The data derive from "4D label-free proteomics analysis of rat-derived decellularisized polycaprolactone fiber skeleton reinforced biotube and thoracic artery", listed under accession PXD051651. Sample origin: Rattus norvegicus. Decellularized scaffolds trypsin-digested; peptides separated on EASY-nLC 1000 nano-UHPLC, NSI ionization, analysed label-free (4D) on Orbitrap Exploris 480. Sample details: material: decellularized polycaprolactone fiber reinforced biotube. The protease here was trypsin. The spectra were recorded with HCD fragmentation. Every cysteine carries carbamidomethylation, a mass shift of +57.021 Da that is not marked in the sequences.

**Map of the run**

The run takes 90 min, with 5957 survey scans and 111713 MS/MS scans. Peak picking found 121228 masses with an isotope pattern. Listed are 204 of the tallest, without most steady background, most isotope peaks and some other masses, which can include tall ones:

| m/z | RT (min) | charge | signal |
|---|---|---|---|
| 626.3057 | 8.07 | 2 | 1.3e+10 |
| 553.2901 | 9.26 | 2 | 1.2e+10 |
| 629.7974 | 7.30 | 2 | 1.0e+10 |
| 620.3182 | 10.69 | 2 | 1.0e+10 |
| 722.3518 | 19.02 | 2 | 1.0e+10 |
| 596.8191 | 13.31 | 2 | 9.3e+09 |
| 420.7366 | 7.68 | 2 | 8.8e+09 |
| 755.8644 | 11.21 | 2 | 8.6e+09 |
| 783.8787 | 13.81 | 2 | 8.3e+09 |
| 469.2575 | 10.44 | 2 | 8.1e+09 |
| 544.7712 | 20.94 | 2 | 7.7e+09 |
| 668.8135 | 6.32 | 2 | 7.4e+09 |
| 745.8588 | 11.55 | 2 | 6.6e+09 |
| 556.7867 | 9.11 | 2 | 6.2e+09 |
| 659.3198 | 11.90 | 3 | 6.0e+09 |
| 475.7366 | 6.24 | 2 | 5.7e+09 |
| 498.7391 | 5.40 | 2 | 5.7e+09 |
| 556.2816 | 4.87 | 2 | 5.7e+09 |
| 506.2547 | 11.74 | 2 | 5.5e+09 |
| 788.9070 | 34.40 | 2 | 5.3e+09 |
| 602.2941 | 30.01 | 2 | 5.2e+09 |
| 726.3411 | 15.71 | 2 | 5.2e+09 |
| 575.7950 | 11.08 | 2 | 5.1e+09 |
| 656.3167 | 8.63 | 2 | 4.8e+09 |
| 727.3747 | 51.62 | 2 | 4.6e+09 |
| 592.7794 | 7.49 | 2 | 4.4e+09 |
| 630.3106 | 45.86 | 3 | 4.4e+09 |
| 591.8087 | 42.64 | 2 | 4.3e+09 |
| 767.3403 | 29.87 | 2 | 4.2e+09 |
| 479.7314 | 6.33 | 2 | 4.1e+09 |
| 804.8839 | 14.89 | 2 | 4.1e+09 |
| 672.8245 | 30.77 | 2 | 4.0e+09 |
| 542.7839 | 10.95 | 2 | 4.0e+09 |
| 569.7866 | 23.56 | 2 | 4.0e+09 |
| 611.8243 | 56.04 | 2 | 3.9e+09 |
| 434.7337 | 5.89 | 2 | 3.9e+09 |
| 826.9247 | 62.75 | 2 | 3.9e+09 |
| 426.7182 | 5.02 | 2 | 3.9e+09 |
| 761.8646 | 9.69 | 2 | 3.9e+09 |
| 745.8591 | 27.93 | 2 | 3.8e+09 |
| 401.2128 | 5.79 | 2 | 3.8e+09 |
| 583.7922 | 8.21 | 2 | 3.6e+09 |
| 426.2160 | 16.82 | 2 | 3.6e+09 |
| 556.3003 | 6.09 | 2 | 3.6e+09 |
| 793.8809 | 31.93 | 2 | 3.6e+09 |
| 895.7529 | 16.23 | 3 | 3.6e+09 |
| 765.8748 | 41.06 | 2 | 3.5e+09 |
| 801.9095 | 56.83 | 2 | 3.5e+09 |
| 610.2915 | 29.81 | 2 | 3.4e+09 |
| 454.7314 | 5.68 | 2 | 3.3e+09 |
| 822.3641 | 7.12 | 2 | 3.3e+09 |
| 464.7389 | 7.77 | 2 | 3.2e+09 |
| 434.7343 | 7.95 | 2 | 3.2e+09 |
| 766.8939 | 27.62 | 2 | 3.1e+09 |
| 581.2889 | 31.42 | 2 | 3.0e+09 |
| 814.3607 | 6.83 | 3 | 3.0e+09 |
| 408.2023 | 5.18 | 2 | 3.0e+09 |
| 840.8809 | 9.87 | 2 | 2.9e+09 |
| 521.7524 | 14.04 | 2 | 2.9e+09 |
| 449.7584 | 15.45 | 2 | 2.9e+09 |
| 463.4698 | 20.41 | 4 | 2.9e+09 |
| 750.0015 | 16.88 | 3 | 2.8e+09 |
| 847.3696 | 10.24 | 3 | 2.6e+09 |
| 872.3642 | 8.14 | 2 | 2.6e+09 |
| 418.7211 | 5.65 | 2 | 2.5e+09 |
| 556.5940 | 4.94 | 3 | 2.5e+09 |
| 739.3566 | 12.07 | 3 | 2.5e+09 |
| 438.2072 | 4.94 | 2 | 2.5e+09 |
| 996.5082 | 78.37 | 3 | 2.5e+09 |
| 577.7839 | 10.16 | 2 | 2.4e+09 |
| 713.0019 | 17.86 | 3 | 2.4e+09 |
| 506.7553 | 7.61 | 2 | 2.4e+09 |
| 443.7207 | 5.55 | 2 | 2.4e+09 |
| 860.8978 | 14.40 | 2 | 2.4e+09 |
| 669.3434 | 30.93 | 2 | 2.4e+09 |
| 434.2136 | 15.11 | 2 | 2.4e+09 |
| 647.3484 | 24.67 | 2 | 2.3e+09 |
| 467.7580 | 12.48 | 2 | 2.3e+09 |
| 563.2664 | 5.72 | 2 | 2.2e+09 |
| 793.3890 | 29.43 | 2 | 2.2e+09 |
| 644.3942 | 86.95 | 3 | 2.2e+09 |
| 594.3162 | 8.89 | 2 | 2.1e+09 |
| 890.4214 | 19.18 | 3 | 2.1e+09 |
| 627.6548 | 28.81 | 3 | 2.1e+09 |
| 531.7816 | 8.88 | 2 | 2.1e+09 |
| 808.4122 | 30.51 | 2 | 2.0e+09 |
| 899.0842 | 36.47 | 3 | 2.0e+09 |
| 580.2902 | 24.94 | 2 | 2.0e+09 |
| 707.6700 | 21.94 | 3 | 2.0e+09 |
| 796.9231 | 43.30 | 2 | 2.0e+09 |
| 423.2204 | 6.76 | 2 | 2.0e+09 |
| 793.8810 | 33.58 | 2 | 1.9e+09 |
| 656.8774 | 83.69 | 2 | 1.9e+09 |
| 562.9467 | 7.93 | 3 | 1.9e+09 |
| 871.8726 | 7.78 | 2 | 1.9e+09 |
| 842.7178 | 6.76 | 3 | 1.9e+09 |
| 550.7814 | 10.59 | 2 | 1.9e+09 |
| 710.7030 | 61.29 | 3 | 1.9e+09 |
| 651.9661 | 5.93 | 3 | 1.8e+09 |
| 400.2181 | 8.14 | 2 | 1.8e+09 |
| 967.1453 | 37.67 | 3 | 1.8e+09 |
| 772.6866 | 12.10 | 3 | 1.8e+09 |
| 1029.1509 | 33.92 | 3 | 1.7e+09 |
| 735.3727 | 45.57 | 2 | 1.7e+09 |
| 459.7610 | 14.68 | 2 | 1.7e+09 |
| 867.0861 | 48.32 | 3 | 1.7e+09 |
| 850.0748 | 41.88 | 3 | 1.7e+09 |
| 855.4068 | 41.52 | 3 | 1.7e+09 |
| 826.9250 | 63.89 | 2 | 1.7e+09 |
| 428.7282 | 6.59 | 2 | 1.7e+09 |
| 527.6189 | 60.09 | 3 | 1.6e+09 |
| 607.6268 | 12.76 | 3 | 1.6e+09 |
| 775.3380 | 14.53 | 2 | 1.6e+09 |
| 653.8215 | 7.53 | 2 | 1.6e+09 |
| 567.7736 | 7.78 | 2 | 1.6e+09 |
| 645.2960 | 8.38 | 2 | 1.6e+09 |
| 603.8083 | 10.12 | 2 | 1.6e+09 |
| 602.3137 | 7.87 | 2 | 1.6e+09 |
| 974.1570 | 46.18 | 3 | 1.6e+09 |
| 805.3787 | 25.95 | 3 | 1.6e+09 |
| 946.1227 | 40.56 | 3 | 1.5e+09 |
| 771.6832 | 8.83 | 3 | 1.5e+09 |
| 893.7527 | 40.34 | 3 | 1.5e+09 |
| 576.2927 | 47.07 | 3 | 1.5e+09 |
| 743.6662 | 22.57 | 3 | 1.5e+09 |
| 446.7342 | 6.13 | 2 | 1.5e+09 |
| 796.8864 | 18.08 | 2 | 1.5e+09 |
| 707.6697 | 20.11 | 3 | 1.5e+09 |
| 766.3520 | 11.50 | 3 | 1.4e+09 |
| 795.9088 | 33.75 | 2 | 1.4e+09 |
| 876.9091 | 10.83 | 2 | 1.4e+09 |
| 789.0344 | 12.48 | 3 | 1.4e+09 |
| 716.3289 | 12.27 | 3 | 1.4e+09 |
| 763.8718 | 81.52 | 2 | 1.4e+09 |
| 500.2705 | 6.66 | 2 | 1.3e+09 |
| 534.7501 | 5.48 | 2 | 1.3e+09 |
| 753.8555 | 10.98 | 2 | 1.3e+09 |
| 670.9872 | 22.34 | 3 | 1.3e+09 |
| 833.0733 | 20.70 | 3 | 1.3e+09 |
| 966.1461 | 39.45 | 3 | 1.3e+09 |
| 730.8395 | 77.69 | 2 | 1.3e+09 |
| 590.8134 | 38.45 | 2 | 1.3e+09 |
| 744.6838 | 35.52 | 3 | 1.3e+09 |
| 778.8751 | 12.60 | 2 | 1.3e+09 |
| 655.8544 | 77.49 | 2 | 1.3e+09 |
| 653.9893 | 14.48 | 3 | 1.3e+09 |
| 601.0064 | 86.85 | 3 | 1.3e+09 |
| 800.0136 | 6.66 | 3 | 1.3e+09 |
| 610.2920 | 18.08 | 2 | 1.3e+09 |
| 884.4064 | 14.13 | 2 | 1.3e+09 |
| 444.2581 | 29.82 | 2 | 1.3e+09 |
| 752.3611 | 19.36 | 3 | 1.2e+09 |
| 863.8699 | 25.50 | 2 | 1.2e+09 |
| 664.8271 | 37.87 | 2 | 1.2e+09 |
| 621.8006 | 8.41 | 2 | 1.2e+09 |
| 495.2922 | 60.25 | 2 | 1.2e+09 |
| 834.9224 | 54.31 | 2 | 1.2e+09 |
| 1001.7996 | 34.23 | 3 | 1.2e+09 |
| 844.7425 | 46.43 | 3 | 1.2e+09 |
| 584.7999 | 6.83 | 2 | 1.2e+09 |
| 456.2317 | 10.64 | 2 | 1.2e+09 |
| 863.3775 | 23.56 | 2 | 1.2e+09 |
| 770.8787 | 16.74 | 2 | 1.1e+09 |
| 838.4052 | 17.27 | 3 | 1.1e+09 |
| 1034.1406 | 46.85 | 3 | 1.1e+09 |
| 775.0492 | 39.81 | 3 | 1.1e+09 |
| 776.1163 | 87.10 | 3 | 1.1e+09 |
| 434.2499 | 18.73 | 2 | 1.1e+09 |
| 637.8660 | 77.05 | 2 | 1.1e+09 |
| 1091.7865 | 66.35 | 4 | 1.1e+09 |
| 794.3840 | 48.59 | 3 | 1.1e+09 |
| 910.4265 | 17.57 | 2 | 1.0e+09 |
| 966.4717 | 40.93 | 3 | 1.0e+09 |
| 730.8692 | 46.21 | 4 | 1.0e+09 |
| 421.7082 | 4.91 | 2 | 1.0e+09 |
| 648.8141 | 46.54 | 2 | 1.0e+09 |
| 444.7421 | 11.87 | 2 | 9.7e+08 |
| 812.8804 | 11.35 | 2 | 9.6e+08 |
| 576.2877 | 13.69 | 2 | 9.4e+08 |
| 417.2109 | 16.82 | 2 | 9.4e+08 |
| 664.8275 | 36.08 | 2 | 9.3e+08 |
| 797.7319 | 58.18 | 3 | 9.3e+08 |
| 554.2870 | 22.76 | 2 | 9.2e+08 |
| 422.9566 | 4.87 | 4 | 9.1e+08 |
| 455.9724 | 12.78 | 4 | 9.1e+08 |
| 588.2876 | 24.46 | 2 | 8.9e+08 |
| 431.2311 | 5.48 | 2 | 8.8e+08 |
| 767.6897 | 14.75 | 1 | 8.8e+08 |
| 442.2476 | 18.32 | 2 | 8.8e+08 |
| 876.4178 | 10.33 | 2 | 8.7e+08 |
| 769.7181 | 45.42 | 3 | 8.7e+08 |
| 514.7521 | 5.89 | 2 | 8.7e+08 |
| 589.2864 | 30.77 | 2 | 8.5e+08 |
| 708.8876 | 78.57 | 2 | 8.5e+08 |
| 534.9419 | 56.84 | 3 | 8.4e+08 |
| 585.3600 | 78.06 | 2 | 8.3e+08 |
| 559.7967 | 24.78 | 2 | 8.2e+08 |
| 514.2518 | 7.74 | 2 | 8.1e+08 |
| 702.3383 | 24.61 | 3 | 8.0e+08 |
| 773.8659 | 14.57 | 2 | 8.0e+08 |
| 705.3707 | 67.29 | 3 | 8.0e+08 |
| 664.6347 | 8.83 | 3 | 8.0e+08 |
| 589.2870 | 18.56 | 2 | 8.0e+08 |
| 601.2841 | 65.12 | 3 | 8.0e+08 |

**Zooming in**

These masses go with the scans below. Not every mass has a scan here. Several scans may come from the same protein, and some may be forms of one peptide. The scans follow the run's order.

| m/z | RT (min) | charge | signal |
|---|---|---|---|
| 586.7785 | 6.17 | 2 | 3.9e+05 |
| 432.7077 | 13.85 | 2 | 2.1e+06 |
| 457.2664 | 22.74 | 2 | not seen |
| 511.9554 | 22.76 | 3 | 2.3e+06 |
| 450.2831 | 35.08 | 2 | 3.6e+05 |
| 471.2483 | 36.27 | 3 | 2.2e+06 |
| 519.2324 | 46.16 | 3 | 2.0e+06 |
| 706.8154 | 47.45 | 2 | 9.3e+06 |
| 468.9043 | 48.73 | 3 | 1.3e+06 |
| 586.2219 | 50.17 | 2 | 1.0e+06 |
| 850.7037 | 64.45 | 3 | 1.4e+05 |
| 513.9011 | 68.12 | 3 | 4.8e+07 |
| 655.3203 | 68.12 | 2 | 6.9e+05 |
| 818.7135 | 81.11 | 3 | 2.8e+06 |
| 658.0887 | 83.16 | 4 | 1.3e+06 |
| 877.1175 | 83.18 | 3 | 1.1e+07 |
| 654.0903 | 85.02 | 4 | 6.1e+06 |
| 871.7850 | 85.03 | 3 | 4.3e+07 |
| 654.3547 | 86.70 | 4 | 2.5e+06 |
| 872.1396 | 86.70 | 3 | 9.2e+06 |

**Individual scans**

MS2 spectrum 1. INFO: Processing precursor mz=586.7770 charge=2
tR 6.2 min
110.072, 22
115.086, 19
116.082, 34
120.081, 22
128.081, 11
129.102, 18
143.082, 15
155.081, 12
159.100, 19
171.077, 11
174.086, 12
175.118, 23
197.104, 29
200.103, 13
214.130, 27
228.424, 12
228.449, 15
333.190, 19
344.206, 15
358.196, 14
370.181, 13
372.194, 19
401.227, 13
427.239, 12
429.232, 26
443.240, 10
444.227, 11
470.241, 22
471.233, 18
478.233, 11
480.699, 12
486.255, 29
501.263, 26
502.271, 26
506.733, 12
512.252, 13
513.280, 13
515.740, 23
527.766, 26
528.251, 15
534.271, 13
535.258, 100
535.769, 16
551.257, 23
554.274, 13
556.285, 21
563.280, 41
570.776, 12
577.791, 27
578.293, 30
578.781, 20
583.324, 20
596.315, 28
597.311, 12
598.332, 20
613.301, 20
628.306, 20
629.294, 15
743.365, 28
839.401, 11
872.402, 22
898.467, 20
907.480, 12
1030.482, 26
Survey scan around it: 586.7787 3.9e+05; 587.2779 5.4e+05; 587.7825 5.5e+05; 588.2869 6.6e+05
Leading candidate: AAGTECLHASR
ID confidence: 99%
From: Acylglycerol kinase, mitochondrial (Agk, D3Z9L0)
Fragment annotation:
175.12 → y1
333.19 → y3
470.24 → y4
583.32 → y5
743.37 → y6
872.40 → y7
1030.48 → y9
515.74 → y9++
551.26 → y10++
143.08 → b2
200.10 → b3
478.23 → y8-H2O++
506.73 → y9-H2O++
115.09 → a2
110.07 → imm H

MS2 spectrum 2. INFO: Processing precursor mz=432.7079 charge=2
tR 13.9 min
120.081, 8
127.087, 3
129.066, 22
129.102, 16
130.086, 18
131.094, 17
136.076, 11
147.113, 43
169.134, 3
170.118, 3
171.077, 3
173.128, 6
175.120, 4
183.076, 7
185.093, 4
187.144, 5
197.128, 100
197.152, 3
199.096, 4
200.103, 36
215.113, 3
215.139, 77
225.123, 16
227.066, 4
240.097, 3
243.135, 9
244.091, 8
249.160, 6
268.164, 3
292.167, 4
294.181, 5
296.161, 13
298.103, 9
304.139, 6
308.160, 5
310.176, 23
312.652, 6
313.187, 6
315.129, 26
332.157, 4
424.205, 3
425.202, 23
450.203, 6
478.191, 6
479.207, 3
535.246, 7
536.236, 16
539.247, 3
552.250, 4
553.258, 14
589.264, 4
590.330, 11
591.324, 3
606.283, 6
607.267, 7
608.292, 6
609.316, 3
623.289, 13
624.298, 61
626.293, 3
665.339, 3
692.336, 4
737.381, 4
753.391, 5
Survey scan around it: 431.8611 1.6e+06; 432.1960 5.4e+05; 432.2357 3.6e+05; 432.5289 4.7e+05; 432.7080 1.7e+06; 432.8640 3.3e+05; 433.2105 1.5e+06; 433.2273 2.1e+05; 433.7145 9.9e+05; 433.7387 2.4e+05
Leading candidate: unassigned

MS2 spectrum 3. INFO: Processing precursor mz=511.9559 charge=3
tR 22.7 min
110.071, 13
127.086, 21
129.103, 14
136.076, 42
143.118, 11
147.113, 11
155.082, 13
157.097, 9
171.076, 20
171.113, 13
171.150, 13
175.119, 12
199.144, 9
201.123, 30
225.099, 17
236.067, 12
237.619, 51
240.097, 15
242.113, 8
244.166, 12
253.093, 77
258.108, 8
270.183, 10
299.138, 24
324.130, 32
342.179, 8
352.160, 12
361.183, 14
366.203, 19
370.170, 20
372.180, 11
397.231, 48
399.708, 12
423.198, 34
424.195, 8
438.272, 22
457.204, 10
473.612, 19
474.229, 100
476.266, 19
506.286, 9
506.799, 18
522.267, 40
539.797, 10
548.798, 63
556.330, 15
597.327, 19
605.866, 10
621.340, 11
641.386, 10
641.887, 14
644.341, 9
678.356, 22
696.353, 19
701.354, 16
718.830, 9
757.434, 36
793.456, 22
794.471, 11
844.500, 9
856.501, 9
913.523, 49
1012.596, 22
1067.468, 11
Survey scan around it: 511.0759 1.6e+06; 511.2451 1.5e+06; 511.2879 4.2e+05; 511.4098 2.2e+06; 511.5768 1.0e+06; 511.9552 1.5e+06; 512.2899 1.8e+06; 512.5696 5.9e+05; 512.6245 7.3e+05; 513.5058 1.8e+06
Leading candidate: DHAVVVGVYRPPPK
ID confidence: 99%
From: rRNA 2'-O-methyltransferase fibrillarin (Fbl, P22509)
Fragment annotation:
147.11 → y1
244.17 → y2
171.11 → y3++
438.27 → y4
757.43 → y6
856.50 → y7
913.52 → y8
1012.60 → y9
506.80 → y9++
556.33 → y10++
605.87 → y11++
641.39 → y12++
473.61 → y13+++
253.09 → b2
324.13 → b3
423.20 → b4
522.27 → b5
621.34 → b6
678.36 → b7
548.80 → b10++
597.33 → b11++
129.10 → y1-H2O
539.80 → b10-H2O++
225.10 → a2
506.29 → p-NH3+++
157.10 → int VG
171.15 → int VV-CO
199.14 → int VV
270.18 → int AVV
110.07 → imm H
136.08 → imm Y
641.89 → y12++ isotope

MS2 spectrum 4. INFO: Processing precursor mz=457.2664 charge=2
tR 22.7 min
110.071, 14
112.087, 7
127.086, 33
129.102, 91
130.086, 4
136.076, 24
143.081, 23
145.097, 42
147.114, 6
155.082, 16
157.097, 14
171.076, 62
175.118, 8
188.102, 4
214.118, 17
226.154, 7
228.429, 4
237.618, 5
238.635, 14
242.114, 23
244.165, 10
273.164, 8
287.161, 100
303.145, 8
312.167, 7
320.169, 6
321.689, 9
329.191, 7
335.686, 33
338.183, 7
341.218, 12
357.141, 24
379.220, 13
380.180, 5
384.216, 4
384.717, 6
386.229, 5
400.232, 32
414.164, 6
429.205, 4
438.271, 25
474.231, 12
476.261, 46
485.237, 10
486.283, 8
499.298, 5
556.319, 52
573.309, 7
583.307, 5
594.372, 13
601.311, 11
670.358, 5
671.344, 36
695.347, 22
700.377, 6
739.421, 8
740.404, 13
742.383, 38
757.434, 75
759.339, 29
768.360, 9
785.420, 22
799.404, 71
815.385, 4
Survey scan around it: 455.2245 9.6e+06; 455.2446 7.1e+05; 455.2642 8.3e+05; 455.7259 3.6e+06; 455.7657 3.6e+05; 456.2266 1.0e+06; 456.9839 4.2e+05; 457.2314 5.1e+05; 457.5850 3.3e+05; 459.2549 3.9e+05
Compared with scan 3, the neutral mass is about 620.33 Da lighter. The peaks in common include that scan's y1, y2, y4 and y6. Moved by the same mass, divided by the ion's charge: scan 3's b10++ to 238.64 (b4++ here), b11++ to 287.16 (b5++ here).
Leading candidate: GVYRPPPK
ID confidence: 99%
From: rRNA 2'-O-methyltransferase fibrillarin (Fbl, P22509)
Fragment annotation:
147.11 → y1
244.17 → y2
341.22 → y3
438.27 → y4
594.37 → y5
757.43 → y6
379.22 → y6++
157.10 → b2
476.26 → b4
238.64 → b4++
573.31 → b5
287.16 → b5++
335.69 → b6++
384.22 → b7++
130.09 → y1-NH3
226.15 → y2-H2O
740.40 → y6-NH3
129.10 → a2
320.17 → int YR
112.09 → imm R-NH3
136.08 → imm Y

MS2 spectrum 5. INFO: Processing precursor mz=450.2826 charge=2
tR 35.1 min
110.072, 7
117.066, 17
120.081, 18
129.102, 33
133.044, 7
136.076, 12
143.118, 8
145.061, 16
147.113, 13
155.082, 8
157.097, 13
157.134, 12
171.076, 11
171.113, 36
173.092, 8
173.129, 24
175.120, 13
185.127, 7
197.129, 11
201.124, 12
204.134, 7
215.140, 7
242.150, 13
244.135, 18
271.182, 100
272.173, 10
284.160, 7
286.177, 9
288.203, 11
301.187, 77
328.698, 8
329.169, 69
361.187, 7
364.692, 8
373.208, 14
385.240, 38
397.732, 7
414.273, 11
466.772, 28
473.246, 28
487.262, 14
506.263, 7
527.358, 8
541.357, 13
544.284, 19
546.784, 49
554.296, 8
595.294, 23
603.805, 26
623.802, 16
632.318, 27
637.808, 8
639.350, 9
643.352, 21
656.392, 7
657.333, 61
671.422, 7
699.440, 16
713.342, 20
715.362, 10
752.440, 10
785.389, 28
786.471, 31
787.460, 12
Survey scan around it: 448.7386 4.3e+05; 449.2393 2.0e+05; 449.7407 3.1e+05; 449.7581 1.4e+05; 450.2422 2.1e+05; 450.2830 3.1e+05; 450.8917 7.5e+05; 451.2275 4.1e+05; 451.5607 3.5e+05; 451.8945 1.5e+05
Leading candidate: ISTALIPGK
ID confidence: 99%
From: proton-translocating NAD(P)(+) transhydrogenase (Nnt, A0A8I6A0P0)
Fragment annotation:
147.11 → y1
204.13 → y2
301.19 → y3
414.27 → y4
527.36 → y5
699.44 → y7
786.47 → y8
201.12 → b2
373.21 → b4
129.10 → y1-H2O
284.16 → b3-H2O
173.13 → a2

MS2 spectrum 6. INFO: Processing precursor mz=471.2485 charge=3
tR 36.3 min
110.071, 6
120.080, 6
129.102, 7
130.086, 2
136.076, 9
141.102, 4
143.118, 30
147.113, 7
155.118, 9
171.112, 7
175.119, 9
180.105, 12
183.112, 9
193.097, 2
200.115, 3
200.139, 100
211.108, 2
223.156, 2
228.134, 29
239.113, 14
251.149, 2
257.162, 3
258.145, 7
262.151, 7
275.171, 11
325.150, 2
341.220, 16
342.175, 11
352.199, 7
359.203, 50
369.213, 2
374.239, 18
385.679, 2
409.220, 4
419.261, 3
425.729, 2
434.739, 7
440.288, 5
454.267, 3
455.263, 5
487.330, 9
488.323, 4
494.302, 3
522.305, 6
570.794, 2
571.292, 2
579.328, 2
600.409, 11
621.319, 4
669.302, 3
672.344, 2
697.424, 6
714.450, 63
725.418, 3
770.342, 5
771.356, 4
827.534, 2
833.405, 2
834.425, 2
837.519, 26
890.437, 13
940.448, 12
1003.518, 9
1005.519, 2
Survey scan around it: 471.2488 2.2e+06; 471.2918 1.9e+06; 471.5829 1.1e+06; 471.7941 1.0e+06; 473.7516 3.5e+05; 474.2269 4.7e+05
Leading candidate: GITHIGYT(-18.01)DLPSR
ID confidence: 55%
Next best: GITHIGYTD(-18.01)LPSR (30%)
From: proton-translocating NAD(P)(+) transhydrogenase (Nnt, A0A8I6A0P0)
Fragment annotation for the leading candidate:
175.12 → y1
262.15 → y2
359.20 → y3
180.11 → y3++
890.44 → y8
1003.52 → y9
570.79 → y10++
621.32 → y11++
171.11 → b2
409.22 → b4
522.31 → b5
579.33 → b6
940.45 → b9
342.18 → y3-NH3
455.26 → y4-NH3
228.13 → y4-NH3++
143.12 → a2
352.20 → int ITH
110.07 → imm H
136.08 → imm Y
571.29 → y10++ isotope

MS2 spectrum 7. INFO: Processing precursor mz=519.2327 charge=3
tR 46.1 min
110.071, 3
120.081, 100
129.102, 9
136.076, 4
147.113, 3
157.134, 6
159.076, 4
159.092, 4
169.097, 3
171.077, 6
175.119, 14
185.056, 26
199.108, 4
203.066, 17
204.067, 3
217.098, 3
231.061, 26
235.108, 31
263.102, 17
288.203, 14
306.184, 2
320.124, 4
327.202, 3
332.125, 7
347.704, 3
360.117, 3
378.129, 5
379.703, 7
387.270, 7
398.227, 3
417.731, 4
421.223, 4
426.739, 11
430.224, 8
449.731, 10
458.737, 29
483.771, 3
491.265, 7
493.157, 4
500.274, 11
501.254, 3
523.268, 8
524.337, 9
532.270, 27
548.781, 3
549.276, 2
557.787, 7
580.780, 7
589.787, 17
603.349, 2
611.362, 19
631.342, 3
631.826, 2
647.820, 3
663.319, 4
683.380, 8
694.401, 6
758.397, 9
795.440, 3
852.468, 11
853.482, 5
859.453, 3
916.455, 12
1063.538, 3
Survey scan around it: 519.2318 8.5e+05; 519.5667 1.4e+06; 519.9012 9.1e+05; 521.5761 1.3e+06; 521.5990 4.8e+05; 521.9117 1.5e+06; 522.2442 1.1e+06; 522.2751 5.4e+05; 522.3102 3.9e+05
Leading candidate: DDFDFGTM(+15.99)SHVIR
ID confidence: 99%
From: proton-translocating NAD(P)(+) transhydrogenase (Nnt, A0A8I6A0P0)
Fragment annotation:
175.12 → y1
288.20 → y2
387.27 → y3
524.34 → y4
611.36 → y5
306.18 → y5++
758.40 → y6
379.70 → y6++
859.45 → y7
430.22 → y7++
458.74 → y8++
1063.54 → y9
532.27 → y9++
589.79 → y10++
663.32 → y11++
231.06 → b2
378.13 → b3
493.16 → b4
694.40 → y6-CH4SO
347.70 → y6-CH4SO++
398.23 → y7-CH4SO++
421.22 → y7-H2O++
852.47 → y8-CH4SO
426.74 → y8-CH4SO++
449.73 → y8-H2O++
500.27 → y9-CH4SO++
523.27 → y9-H2O++
557.79 → y10-CH4SO++
580.78 → y10-H2O++
360.12 → b3-H2O
203.07 → a2
159.08 → int GT
235.11 → int DF-CO
263.10 → int DF
320.12 → int DFG
110.07 → imm H
120.08 → imm F

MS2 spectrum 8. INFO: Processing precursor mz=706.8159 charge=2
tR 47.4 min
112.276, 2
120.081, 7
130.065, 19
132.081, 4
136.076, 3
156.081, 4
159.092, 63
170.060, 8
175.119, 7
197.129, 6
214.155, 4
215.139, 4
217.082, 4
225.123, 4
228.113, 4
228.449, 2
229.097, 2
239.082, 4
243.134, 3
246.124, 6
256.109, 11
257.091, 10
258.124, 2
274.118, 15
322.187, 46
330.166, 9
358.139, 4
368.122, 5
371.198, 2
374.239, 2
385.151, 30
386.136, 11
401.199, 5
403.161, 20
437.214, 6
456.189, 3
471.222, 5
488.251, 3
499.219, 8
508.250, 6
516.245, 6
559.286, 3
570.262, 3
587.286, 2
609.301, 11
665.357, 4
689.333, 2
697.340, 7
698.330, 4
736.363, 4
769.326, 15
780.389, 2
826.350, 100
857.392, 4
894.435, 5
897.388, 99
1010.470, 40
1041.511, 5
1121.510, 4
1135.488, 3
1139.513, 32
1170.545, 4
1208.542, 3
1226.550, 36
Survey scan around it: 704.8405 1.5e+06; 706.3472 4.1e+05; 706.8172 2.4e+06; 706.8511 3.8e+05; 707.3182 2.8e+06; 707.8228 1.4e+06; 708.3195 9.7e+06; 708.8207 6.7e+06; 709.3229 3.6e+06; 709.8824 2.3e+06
Leading candidate: WSELAGCTADFR
ID confidence: 99%
From: Lman2 protein (Lman2, B0BNG3)
Fragment annotation:
175.12 → y1
322.19 → y2
437.21 → y3
508.25 → y4
609.30 → y5
769.33 → y6
826.35 → y7
897.39 → y8
1010.47 → y9
1139.51 → y10
570.26 → y10++
1226.55 → y11
274.12 → b2
403.16 → b3
516.25 → b4
587.29 → b5
1121.51 → y10-H2O
1208.54 → y11-H2O
256.11 → b2-H2O
385.15 → b3-H2O
246.12 → a2
488.25 → a4
559.29 → a5
215.14 → int EL-CO
217.08 → int SE
225.12 → int EL-H2O
243.13 → int EL
330.17 → int SEL
401.20 → int SELA
120.08 → imm F
159.09 → imm W

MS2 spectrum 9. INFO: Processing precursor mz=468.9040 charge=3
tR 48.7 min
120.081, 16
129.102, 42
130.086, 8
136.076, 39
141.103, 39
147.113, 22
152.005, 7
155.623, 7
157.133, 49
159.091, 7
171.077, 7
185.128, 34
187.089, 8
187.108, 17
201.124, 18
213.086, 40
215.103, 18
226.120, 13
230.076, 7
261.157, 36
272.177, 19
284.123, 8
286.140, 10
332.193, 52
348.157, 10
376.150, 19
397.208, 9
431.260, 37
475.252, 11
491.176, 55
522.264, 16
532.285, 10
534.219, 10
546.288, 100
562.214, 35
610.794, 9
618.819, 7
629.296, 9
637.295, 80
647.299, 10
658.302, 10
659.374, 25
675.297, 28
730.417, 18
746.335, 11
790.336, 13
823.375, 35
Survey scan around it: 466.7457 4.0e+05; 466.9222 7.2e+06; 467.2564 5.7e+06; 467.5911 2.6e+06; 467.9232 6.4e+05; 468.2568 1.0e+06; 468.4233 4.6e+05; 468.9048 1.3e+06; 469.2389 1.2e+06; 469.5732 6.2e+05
Leading candidate: LAPDYDALDVANK
ID confidence: 99%
From: Large ribosomal subunit protein uL23 (Rpl23a, P62752)
Fragment annotation:
147.11 → y1
261.16 → y2
332.19 → y3
431.26 → y4
546.29 → y5
659.37 → y6
730.42 → y7
610.79 → y11++
185.13 → b2
397.21 → b4
675.30 → b6
746.34 → b7
129.10 → y1-H2O
130.09 → y1-NH3
157.13 → a2
647.30 → a6
187.11 → int DV-CO
213.09 → int PD
215.10 → int DV
284.12 → int APD
286.14 → int DVA
376.15 → int PDY
491.18 → int PDYD
562.21 → int PDYDA
136.08 → imm Y

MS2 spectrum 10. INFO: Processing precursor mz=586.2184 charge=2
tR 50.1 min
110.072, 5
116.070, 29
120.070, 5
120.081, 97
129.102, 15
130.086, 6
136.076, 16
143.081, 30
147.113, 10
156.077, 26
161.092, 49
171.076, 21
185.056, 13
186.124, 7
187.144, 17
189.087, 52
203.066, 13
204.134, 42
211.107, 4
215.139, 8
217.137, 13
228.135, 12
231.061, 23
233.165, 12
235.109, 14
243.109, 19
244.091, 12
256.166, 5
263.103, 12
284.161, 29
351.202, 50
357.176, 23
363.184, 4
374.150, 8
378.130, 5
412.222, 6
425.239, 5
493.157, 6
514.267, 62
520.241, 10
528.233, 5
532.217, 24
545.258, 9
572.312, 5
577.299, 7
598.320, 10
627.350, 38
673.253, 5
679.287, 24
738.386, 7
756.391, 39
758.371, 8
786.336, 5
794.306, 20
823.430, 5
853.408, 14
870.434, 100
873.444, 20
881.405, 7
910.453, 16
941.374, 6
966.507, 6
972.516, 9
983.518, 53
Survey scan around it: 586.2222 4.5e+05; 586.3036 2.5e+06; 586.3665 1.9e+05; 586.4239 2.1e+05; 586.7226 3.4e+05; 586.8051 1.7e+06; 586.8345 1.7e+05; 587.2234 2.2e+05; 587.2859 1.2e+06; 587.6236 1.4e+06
Relative to scan 7, this peptide measures about 384.25 Da lighter. The peaks in common include scan 7's b2, b3 and b4. Shifted by that mass: that scan's y6 to 374.15 (y3 here), y9 to 679.29 (y6 here).
Leading candidate: DDFDFGTMSH
ID confidence: 99%
From: proton-translocating NAD(P)(+) transhydrogenase (Nnt, A0A8I6A0P0)
Fragment annotation:
156.08 → y1
243.11 → y2
374.15 → y3
532.22 → y5
679.29 → y6
794.31 → y7
941.37 → y8
231.06 → b2
378.13 → b3
493.16 → b4
203.07 → a2
110.07 → imm H
120.08 → imm F

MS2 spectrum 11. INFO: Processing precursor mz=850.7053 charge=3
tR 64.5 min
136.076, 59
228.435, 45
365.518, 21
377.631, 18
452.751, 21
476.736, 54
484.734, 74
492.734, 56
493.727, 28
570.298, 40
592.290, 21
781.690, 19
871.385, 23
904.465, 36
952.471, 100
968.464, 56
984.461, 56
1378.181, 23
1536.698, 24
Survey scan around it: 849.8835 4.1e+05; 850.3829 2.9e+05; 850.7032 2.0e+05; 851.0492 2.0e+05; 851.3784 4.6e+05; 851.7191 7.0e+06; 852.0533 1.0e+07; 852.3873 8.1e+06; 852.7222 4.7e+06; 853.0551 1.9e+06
Leading candidate: no confident match

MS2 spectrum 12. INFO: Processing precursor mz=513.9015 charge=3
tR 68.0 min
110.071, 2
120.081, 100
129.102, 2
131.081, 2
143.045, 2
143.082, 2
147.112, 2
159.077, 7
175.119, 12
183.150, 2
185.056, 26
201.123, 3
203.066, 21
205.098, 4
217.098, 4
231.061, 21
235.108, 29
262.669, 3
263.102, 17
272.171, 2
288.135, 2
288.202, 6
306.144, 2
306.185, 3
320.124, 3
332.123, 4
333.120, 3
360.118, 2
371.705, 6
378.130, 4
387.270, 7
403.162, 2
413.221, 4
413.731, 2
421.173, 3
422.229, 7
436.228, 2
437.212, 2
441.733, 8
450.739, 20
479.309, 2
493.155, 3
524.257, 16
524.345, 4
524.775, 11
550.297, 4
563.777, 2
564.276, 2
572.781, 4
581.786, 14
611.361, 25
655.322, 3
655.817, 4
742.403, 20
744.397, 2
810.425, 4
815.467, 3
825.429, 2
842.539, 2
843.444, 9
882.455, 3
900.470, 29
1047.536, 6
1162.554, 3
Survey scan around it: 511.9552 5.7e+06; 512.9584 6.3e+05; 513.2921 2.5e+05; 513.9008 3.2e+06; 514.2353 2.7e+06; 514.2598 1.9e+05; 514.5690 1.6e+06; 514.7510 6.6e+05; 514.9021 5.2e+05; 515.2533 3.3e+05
Against scan 7, this peptide measures about 15.99 Da lighter. Shared peaks include scan 7's b2, b3, b4, y1, y2, y3, y5 and y5++. Moved by the same mass, divided by the ion's charge: that scan's y6 to 742.40, y6++ to 371.71, y7 to 843.44, y7++ to 422.23, y8++ to 450.74.
Leading candidate: DDFDFGTMSHVIR
ID confidence: 99%
From: proton-translocating NAD(P)(+) transhydrogenase (Nnt, A0A8I6A0P0)
Fragment annotation:
175.12 → y1
288.20 → y2
387.27 → y3
262.67 → y4++
611.36 → y5
306.19 → y5++
742.40 → y6
371.71 → y6++
843.44 → y7
422.23 → y7++
900.47 → y8
450.74 → y8++
1047.54 → y9
581.79 → y10++
655.32 → y11++
231.06 → b2
378.13 → b3
493.16 → b4
413.22 → y7-H2O++
882.46 → y8-H2O
441.73 → y8-H2O++
572.78 → y10-H2O++
360.12 → b3-H2O
203.07 → a2
131.08 → int GT-CO
159.08 → int GT
205.10 → int FG
235.11 → int DF-CO
263.10 → int DF
288.14 → int FGT-H2O
306.14 → int FGT
320.12 → int DFG
421.17 → int DFGT
110.07 → imm H
120.08 → imm F

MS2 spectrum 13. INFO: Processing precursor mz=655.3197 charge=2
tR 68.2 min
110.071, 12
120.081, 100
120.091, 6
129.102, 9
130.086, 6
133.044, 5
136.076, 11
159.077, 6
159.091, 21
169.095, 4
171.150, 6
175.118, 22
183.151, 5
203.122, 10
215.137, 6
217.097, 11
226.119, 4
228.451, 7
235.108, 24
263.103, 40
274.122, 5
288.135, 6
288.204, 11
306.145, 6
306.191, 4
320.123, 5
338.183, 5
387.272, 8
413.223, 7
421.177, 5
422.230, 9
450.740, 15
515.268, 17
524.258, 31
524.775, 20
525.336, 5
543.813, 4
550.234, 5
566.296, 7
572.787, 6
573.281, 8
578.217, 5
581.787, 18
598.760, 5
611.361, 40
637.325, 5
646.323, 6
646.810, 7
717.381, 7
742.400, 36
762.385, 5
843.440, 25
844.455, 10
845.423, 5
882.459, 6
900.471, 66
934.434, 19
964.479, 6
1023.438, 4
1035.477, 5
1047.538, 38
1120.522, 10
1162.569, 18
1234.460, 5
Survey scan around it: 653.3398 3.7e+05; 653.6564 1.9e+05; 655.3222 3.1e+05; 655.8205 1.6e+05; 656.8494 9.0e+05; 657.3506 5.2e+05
Against scan 12, the neutral mass is about 230.06 Da lighter. The two peak together, so the shorter may have broken off the longer in the ion source. Shared peaks include that scan's y3, y5, y6, y7++, y8, y8++, y9 and y10++. Shifted by that mass: that scan's b4 to 263.10 (b2 here).
Leading candidate: FDFGTMSHVIR
ID confidence: 99%
From: proton-translocating NAD(P)(+) transhydrogenase (Nnt, A0A8I6A0P0)
Fragment annotation:
175.12 → y1
288.20 → y2
387.27 → y3
611.36 → y5
742.40 → y6
422.23 → y7++
900.47 → y8
450.74 → y8++
1047.54 → y9
1162.57 → y10
581.79 → y10++
263.10 → b2
413.22 → y7-H2O++
882.46 → y8-H2O
515.27 → y9-H2O++
572.79 → y10-H2O++
573.28 → y10-NH3++
550.23 → b5-H2O
235.11 → a2
646.32 → p-H2O++
646.81 → p-NH3++
159.08 → int GT
288.14 → int FGT-H2O
306.15 → int FGT
320.12 → int DFG
110.07 → imm H
120.08 → imm F

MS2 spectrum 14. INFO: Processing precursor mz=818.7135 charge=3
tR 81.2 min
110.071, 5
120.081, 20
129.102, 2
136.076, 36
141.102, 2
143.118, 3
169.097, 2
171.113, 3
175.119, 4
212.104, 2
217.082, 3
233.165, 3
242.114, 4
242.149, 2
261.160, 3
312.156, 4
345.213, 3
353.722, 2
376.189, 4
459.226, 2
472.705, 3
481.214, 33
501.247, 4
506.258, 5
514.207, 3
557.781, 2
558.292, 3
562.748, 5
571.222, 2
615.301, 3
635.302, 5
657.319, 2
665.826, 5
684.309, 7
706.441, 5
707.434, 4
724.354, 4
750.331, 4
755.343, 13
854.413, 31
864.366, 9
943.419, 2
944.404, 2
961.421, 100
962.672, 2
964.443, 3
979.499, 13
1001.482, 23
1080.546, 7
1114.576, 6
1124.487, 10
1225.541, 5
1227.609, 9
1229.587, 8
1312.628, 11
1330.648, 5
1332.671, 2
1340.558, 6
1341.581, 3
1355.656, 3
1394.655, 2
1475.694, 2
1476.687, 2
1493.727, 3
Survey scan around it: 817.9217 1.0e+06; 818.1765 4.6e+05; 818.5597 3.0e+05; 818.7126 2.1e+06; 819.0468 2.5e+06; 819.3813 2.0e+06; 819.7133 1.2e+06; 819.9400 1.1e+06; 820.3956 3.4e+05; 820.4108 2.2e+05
Leading candidate: DNFHGLAVFLDTYPNDETTER
ID confidence: 99%
From: Lman2 protein (Lman2, B0BNG3)
Fragment annotation:
175.12 → y1
506.26 → y4
635.30 → y5
750.33 → y6
864.37 → y7
961.42 → y8
481.21 → y8++
1124.49 → y9
562.75 → y9++
1225.54 → y10
1340.56 → y11
514.21 → b4
571.22 → b5
684.31 → b6
755.34 → b7
854.41 → b8
1001.48 → b9
501.25 → b9++
1114.58 → b10
557.78 → b10++
1229.59 → b11
615.30 → b11++
1330.65 → b12
665.83 → b12++
1493.73 → b13
943.42 → y8-H2O
944.40 → y8-NH3
472.71 → y8-NH3++
1312.63 → b12-H2O
657.32 → b12-NH3++
1475.69 → b13-H2O
1476.69 → b13-NH3
143.12 → int GL-CO
171.11 → int GL
212.10 → int PN
217.08 → int DT
233.17 → int FL-CO
242.15 → int GLA
261.16 → int FL
376.19 → int FLD
110.07 → imm H
120.08 → imm F
136.08 → imm Y

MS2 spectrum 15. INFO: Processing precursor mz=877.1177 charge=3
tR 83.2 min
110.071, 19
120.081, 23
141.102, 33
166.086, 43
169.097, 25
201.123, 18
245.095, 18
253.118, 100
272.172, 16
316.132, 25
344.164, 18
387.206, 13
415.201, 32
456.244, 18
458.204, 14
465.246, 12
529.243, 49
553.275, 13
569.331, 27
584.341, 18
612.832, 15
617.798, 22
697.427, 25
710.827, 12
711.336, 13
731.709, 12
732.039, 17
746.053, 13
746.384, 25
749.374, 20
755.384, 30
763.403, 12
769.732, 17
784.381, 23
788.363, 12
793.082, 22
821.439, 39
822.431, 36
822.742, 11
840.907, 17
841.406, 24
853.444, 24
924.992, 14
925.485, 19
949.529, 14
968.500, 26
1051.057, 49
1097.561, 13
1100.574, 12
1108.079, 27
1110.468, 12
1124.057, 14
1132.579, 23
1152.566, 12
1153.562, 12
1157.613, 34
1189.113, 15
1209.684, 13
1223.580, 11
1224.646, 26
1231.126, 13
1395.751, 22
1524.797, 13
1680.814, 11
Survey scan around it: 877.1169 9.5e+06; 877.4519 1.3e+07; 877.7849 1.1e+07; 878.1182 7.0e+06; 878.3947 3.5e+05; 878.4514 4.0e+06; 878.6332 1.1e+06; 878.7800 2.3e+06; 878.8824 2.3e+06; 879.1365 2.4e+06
Leading candidate: APM(+15.99)VNPTLGAHEADFLKPSGTLISF
ID confidence: 98%
From: proton-translocating NAD(P)(+) transhydrogenase (Nnt, A0A8I6A0P0)
Fragment annotation:
166.09 → y1
253.12 → y2
821.44 → y8
949.53 → y9
1209.68 → y11
1395.75 → y13
1524.80 → y14
1051.06 → y20++
1108.08 → y21++
1157.61 → y22++
1231.13 → y23++
169.10 → b2
316.13 → b3
415.20 → b4
529.24 → b5
553.28 → b11++
617.80 → b12++
710.83 → b14++
1680.81 → b16
840.91 → b16++
1132.58 → b22++
1189.11 → b23++
465.25 → b5-CH4SO
1124.06 → b22-NH3++
141.10 → a2
387.21 → a4
201.12 → int IS
245.10 → int PM(+15.99)
344.16 → int PM(+15.99)V
456.24 → int PSGTL
458.20 → int PM(+15.99)VN
569.33 → int PSGTLI
110.07 → imm H
120.08 → imm F
711.34 → b14++ isotope
841.41 → b16++ isotope

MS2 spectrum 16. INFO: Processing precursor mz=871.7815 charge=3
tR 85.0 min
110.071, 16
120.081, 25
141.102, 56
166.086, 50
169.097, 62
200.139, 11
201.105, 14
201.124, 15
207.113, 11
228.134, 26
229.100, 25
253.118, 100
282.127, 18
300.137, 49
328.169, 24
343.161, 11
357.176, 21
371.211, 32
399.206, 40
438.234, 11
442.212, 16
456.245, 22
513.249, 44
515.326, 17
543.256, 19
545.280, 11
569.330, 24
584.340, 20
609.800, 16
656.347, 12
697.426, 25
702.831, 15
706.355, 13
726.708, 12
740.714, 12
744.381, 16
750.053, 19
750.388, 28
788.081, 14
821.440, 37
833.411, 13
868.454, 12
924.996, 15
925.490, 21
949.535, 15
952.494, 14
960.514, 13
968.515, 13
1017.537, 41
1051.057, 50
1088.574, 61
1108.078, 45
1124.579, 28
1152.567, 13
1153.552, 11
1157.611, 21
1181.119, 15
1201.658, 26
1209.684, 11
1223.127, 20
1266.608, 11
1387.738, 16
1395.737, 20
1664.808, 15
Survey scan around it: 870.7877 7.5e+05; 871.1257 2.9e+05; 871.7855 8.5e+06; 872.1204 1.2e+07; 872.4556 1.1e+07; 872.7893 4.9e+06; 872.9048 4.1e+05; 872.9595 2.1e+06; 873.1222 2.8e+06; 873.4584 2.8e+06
Compared with scan 15, this peptide measures about 16.01 Da lighter. The peaks in common include that scan's y1, y2, y8, y9, y11, y20++, y21++ and y22++. Shifted by that mass, divided by the ion's charge: that scan's b11++ to 545.28, b12++ to 609.80, b14++ to 702.83, b16 to 1664.81, b22++ to 1124.58.
Leading candidate: APMVNPTLGAHEADFLKPSGTLISF
ID confidence: 99%
From: proton-translocating NAD(P)(+) transhydrogenase (Nnt, A0A8I6A0P0)
Fragment annotation:
166.09 → y1
253.12 → y2
821.44 → y8
949.54 → y9
1209.68 → y11
1051.06 → y20++
1108.08 → y21++
1157.61 → y22++
1223.13 → y23++
169.10 → b2
300.14 → b3
399.21 → b4
513.25 → b5
952.49 → b10
545.28 → b11++
609.80 → b12++
702.83 → b14++
1664.81 → b16
1124.58 → b22++
1181.12 → b23++
282.13 → b3-H2O
141.10 → a2
371.21 → a4
201.11 → int PM-CO
201.12 → int IS
229.10 → int PM
328.17 → int PMV
343.16 → int PSGT
442.21 → int PMVN
456.25 → int PSGTL
569.33 → int PSGTLI
110.07 → imm H
120.08 → imm F

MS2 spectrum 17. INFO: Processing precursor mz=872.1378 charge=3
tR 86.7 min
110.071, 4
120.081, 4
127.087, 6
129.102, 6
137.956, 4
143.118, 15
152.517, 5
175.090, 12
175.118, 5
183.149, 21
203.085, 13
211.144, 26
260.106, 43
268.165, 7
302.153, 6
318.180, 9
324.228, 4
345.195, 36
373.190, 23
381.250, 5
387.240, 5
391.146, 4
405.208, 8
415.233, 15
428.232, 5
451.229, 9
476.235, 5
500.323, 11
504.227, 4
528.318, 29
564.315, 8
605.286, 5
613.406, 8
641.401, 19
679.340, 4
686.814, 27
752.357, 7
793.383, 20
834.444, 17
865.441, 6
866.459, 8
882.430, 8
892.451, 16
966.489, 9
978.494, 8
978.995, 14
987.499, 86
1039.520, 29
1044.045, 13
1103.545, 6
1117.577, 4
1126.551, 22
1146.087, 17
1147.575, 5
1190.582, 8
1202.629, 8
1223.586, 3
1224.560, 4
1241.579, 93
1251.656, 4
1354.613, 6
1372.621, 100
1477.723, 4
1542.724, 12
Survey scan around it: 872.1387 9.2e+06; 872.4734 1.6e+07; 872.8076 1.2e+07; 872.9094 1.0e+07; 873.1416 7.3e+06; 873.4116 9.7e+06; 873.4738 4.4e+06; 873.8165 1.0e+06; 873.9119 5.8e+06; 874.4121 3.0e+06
Leading candidate: IPIGFIPLGQTSSLSHTLFAESGNK
ID confidence: 99%
From: Acylglycerol kinase, mitochondrial (Agk, D3Z9L0)
Fragment annotation:
318.18 → y3
405.21 → y4
605.29 → y6
752.36 → y7
865.44 → y8
966.49 → y9
1103.55 → y10
1190.58 → y11
1477.72 → y14
882.43 → y17++
987.50 → y19++
1044.05 → y20++
1117.58 → y21++
1146.09 → y22++
1202.63 → y23++
834.44 → y24+++
211.14 → b2
324.23 → b3
381.25 → b4
528.32 → b5
641.40 → b6
129.10 → y1-H2O
978.49 → y19-H2O++
183.15 → a2
500.32 → a5
613.41 → a6
866.46 → p-NH3+++
268.17 → int PIG
415.23 → int PIGF
110.07 → imm H
120.08 → imm F
979.00 → y19-H2O++ isotope

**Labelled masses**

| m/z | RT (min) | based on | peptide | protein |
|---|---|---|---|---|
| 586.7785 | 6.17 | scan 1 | AAGTECLHASR | Agk |
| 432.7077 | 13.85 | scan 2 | no label | - |
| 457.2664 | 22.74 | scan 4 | GVYRPPPK | Fbl |
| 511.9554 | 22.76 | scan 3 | DHAVVVGVYRPPPK | Fbl |
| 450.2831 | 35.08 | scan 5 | ISTALIPGK | Nnt |
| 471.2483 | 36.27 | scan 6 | GITHIGYT(-18.01)DLPSR (site uncertain) | Nnt |
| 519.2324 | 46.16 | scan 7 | DDFDFGTM(+15.99)SHVIR | Nnt |
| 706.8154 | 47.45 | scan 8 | WSELAGCTADFR | Lman2 |
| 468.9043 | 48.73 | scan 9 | LAPDYDALDVANK | Rpl23a |
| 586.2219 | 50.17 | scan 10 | DDFDFGTMSH | Nnt |
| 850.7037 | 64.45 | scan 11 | no label | - |
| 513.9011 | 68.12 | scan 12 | DDFDFGTMSHVIR | Nnt |
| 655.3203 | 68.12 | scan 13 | FDFGTMSHVIR | Nnt |
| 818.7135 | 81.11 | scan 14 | DNFHGLAVFLDTYPNDETTER | Lman2 |
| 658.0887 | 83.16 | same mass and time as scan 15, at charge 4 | APM(+15.99)VNPTLGAHEADFLKPSGTLISF | Nnt |
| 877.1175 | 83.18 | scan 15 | APM(+15.99)VNPTLGAHEADFLKPSGTLISF | Nnt |
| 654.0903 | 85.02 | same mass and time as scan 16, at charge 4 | APMVNPTLGAHEADFLKPSGTLISF | Nnt |
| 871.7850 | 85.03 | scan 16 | APMVNPTLGAHEADFLKPSGTLISF | Nnt |
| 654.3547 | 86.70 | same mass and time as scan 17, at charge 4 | IPIGFIPLGQTSSLSHTLFAESGNK | Agk |
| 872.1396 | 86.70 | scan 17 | IPIGFIPLGQTSSLSHTLFAESGNK | Agk |

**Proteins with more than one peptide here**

- Scans 1 and 17: 2 peptides of Acylglycerol kinase, mitochondrial (Agk, D3Z9L0). These scans cover residues 216-240 and 428-438 of its 490 residues.
- Scans 3 and 4: 2 peptides of rRNA 2'-O-methyltransferase fibrillarin (Fbl, P22509). These scans cover residues 311-324 of its 327 residues.
- Scans 5, 6, 7, 10, 12, 13, 15 and 16: 6 peptides of proton-translocating NAD(P)(+) transhydrogenase (Nnt, A0A8I6A0P0). These scans cover residues 185-209, 370-378, 422-434 and 467-479 of its 1141 residues.
- Scans 8 and 14: 2 peptides of Lman2 protein (Lman2, B0BNG3). These scans cover residues 154-174 and 198-209 of its 358 residues.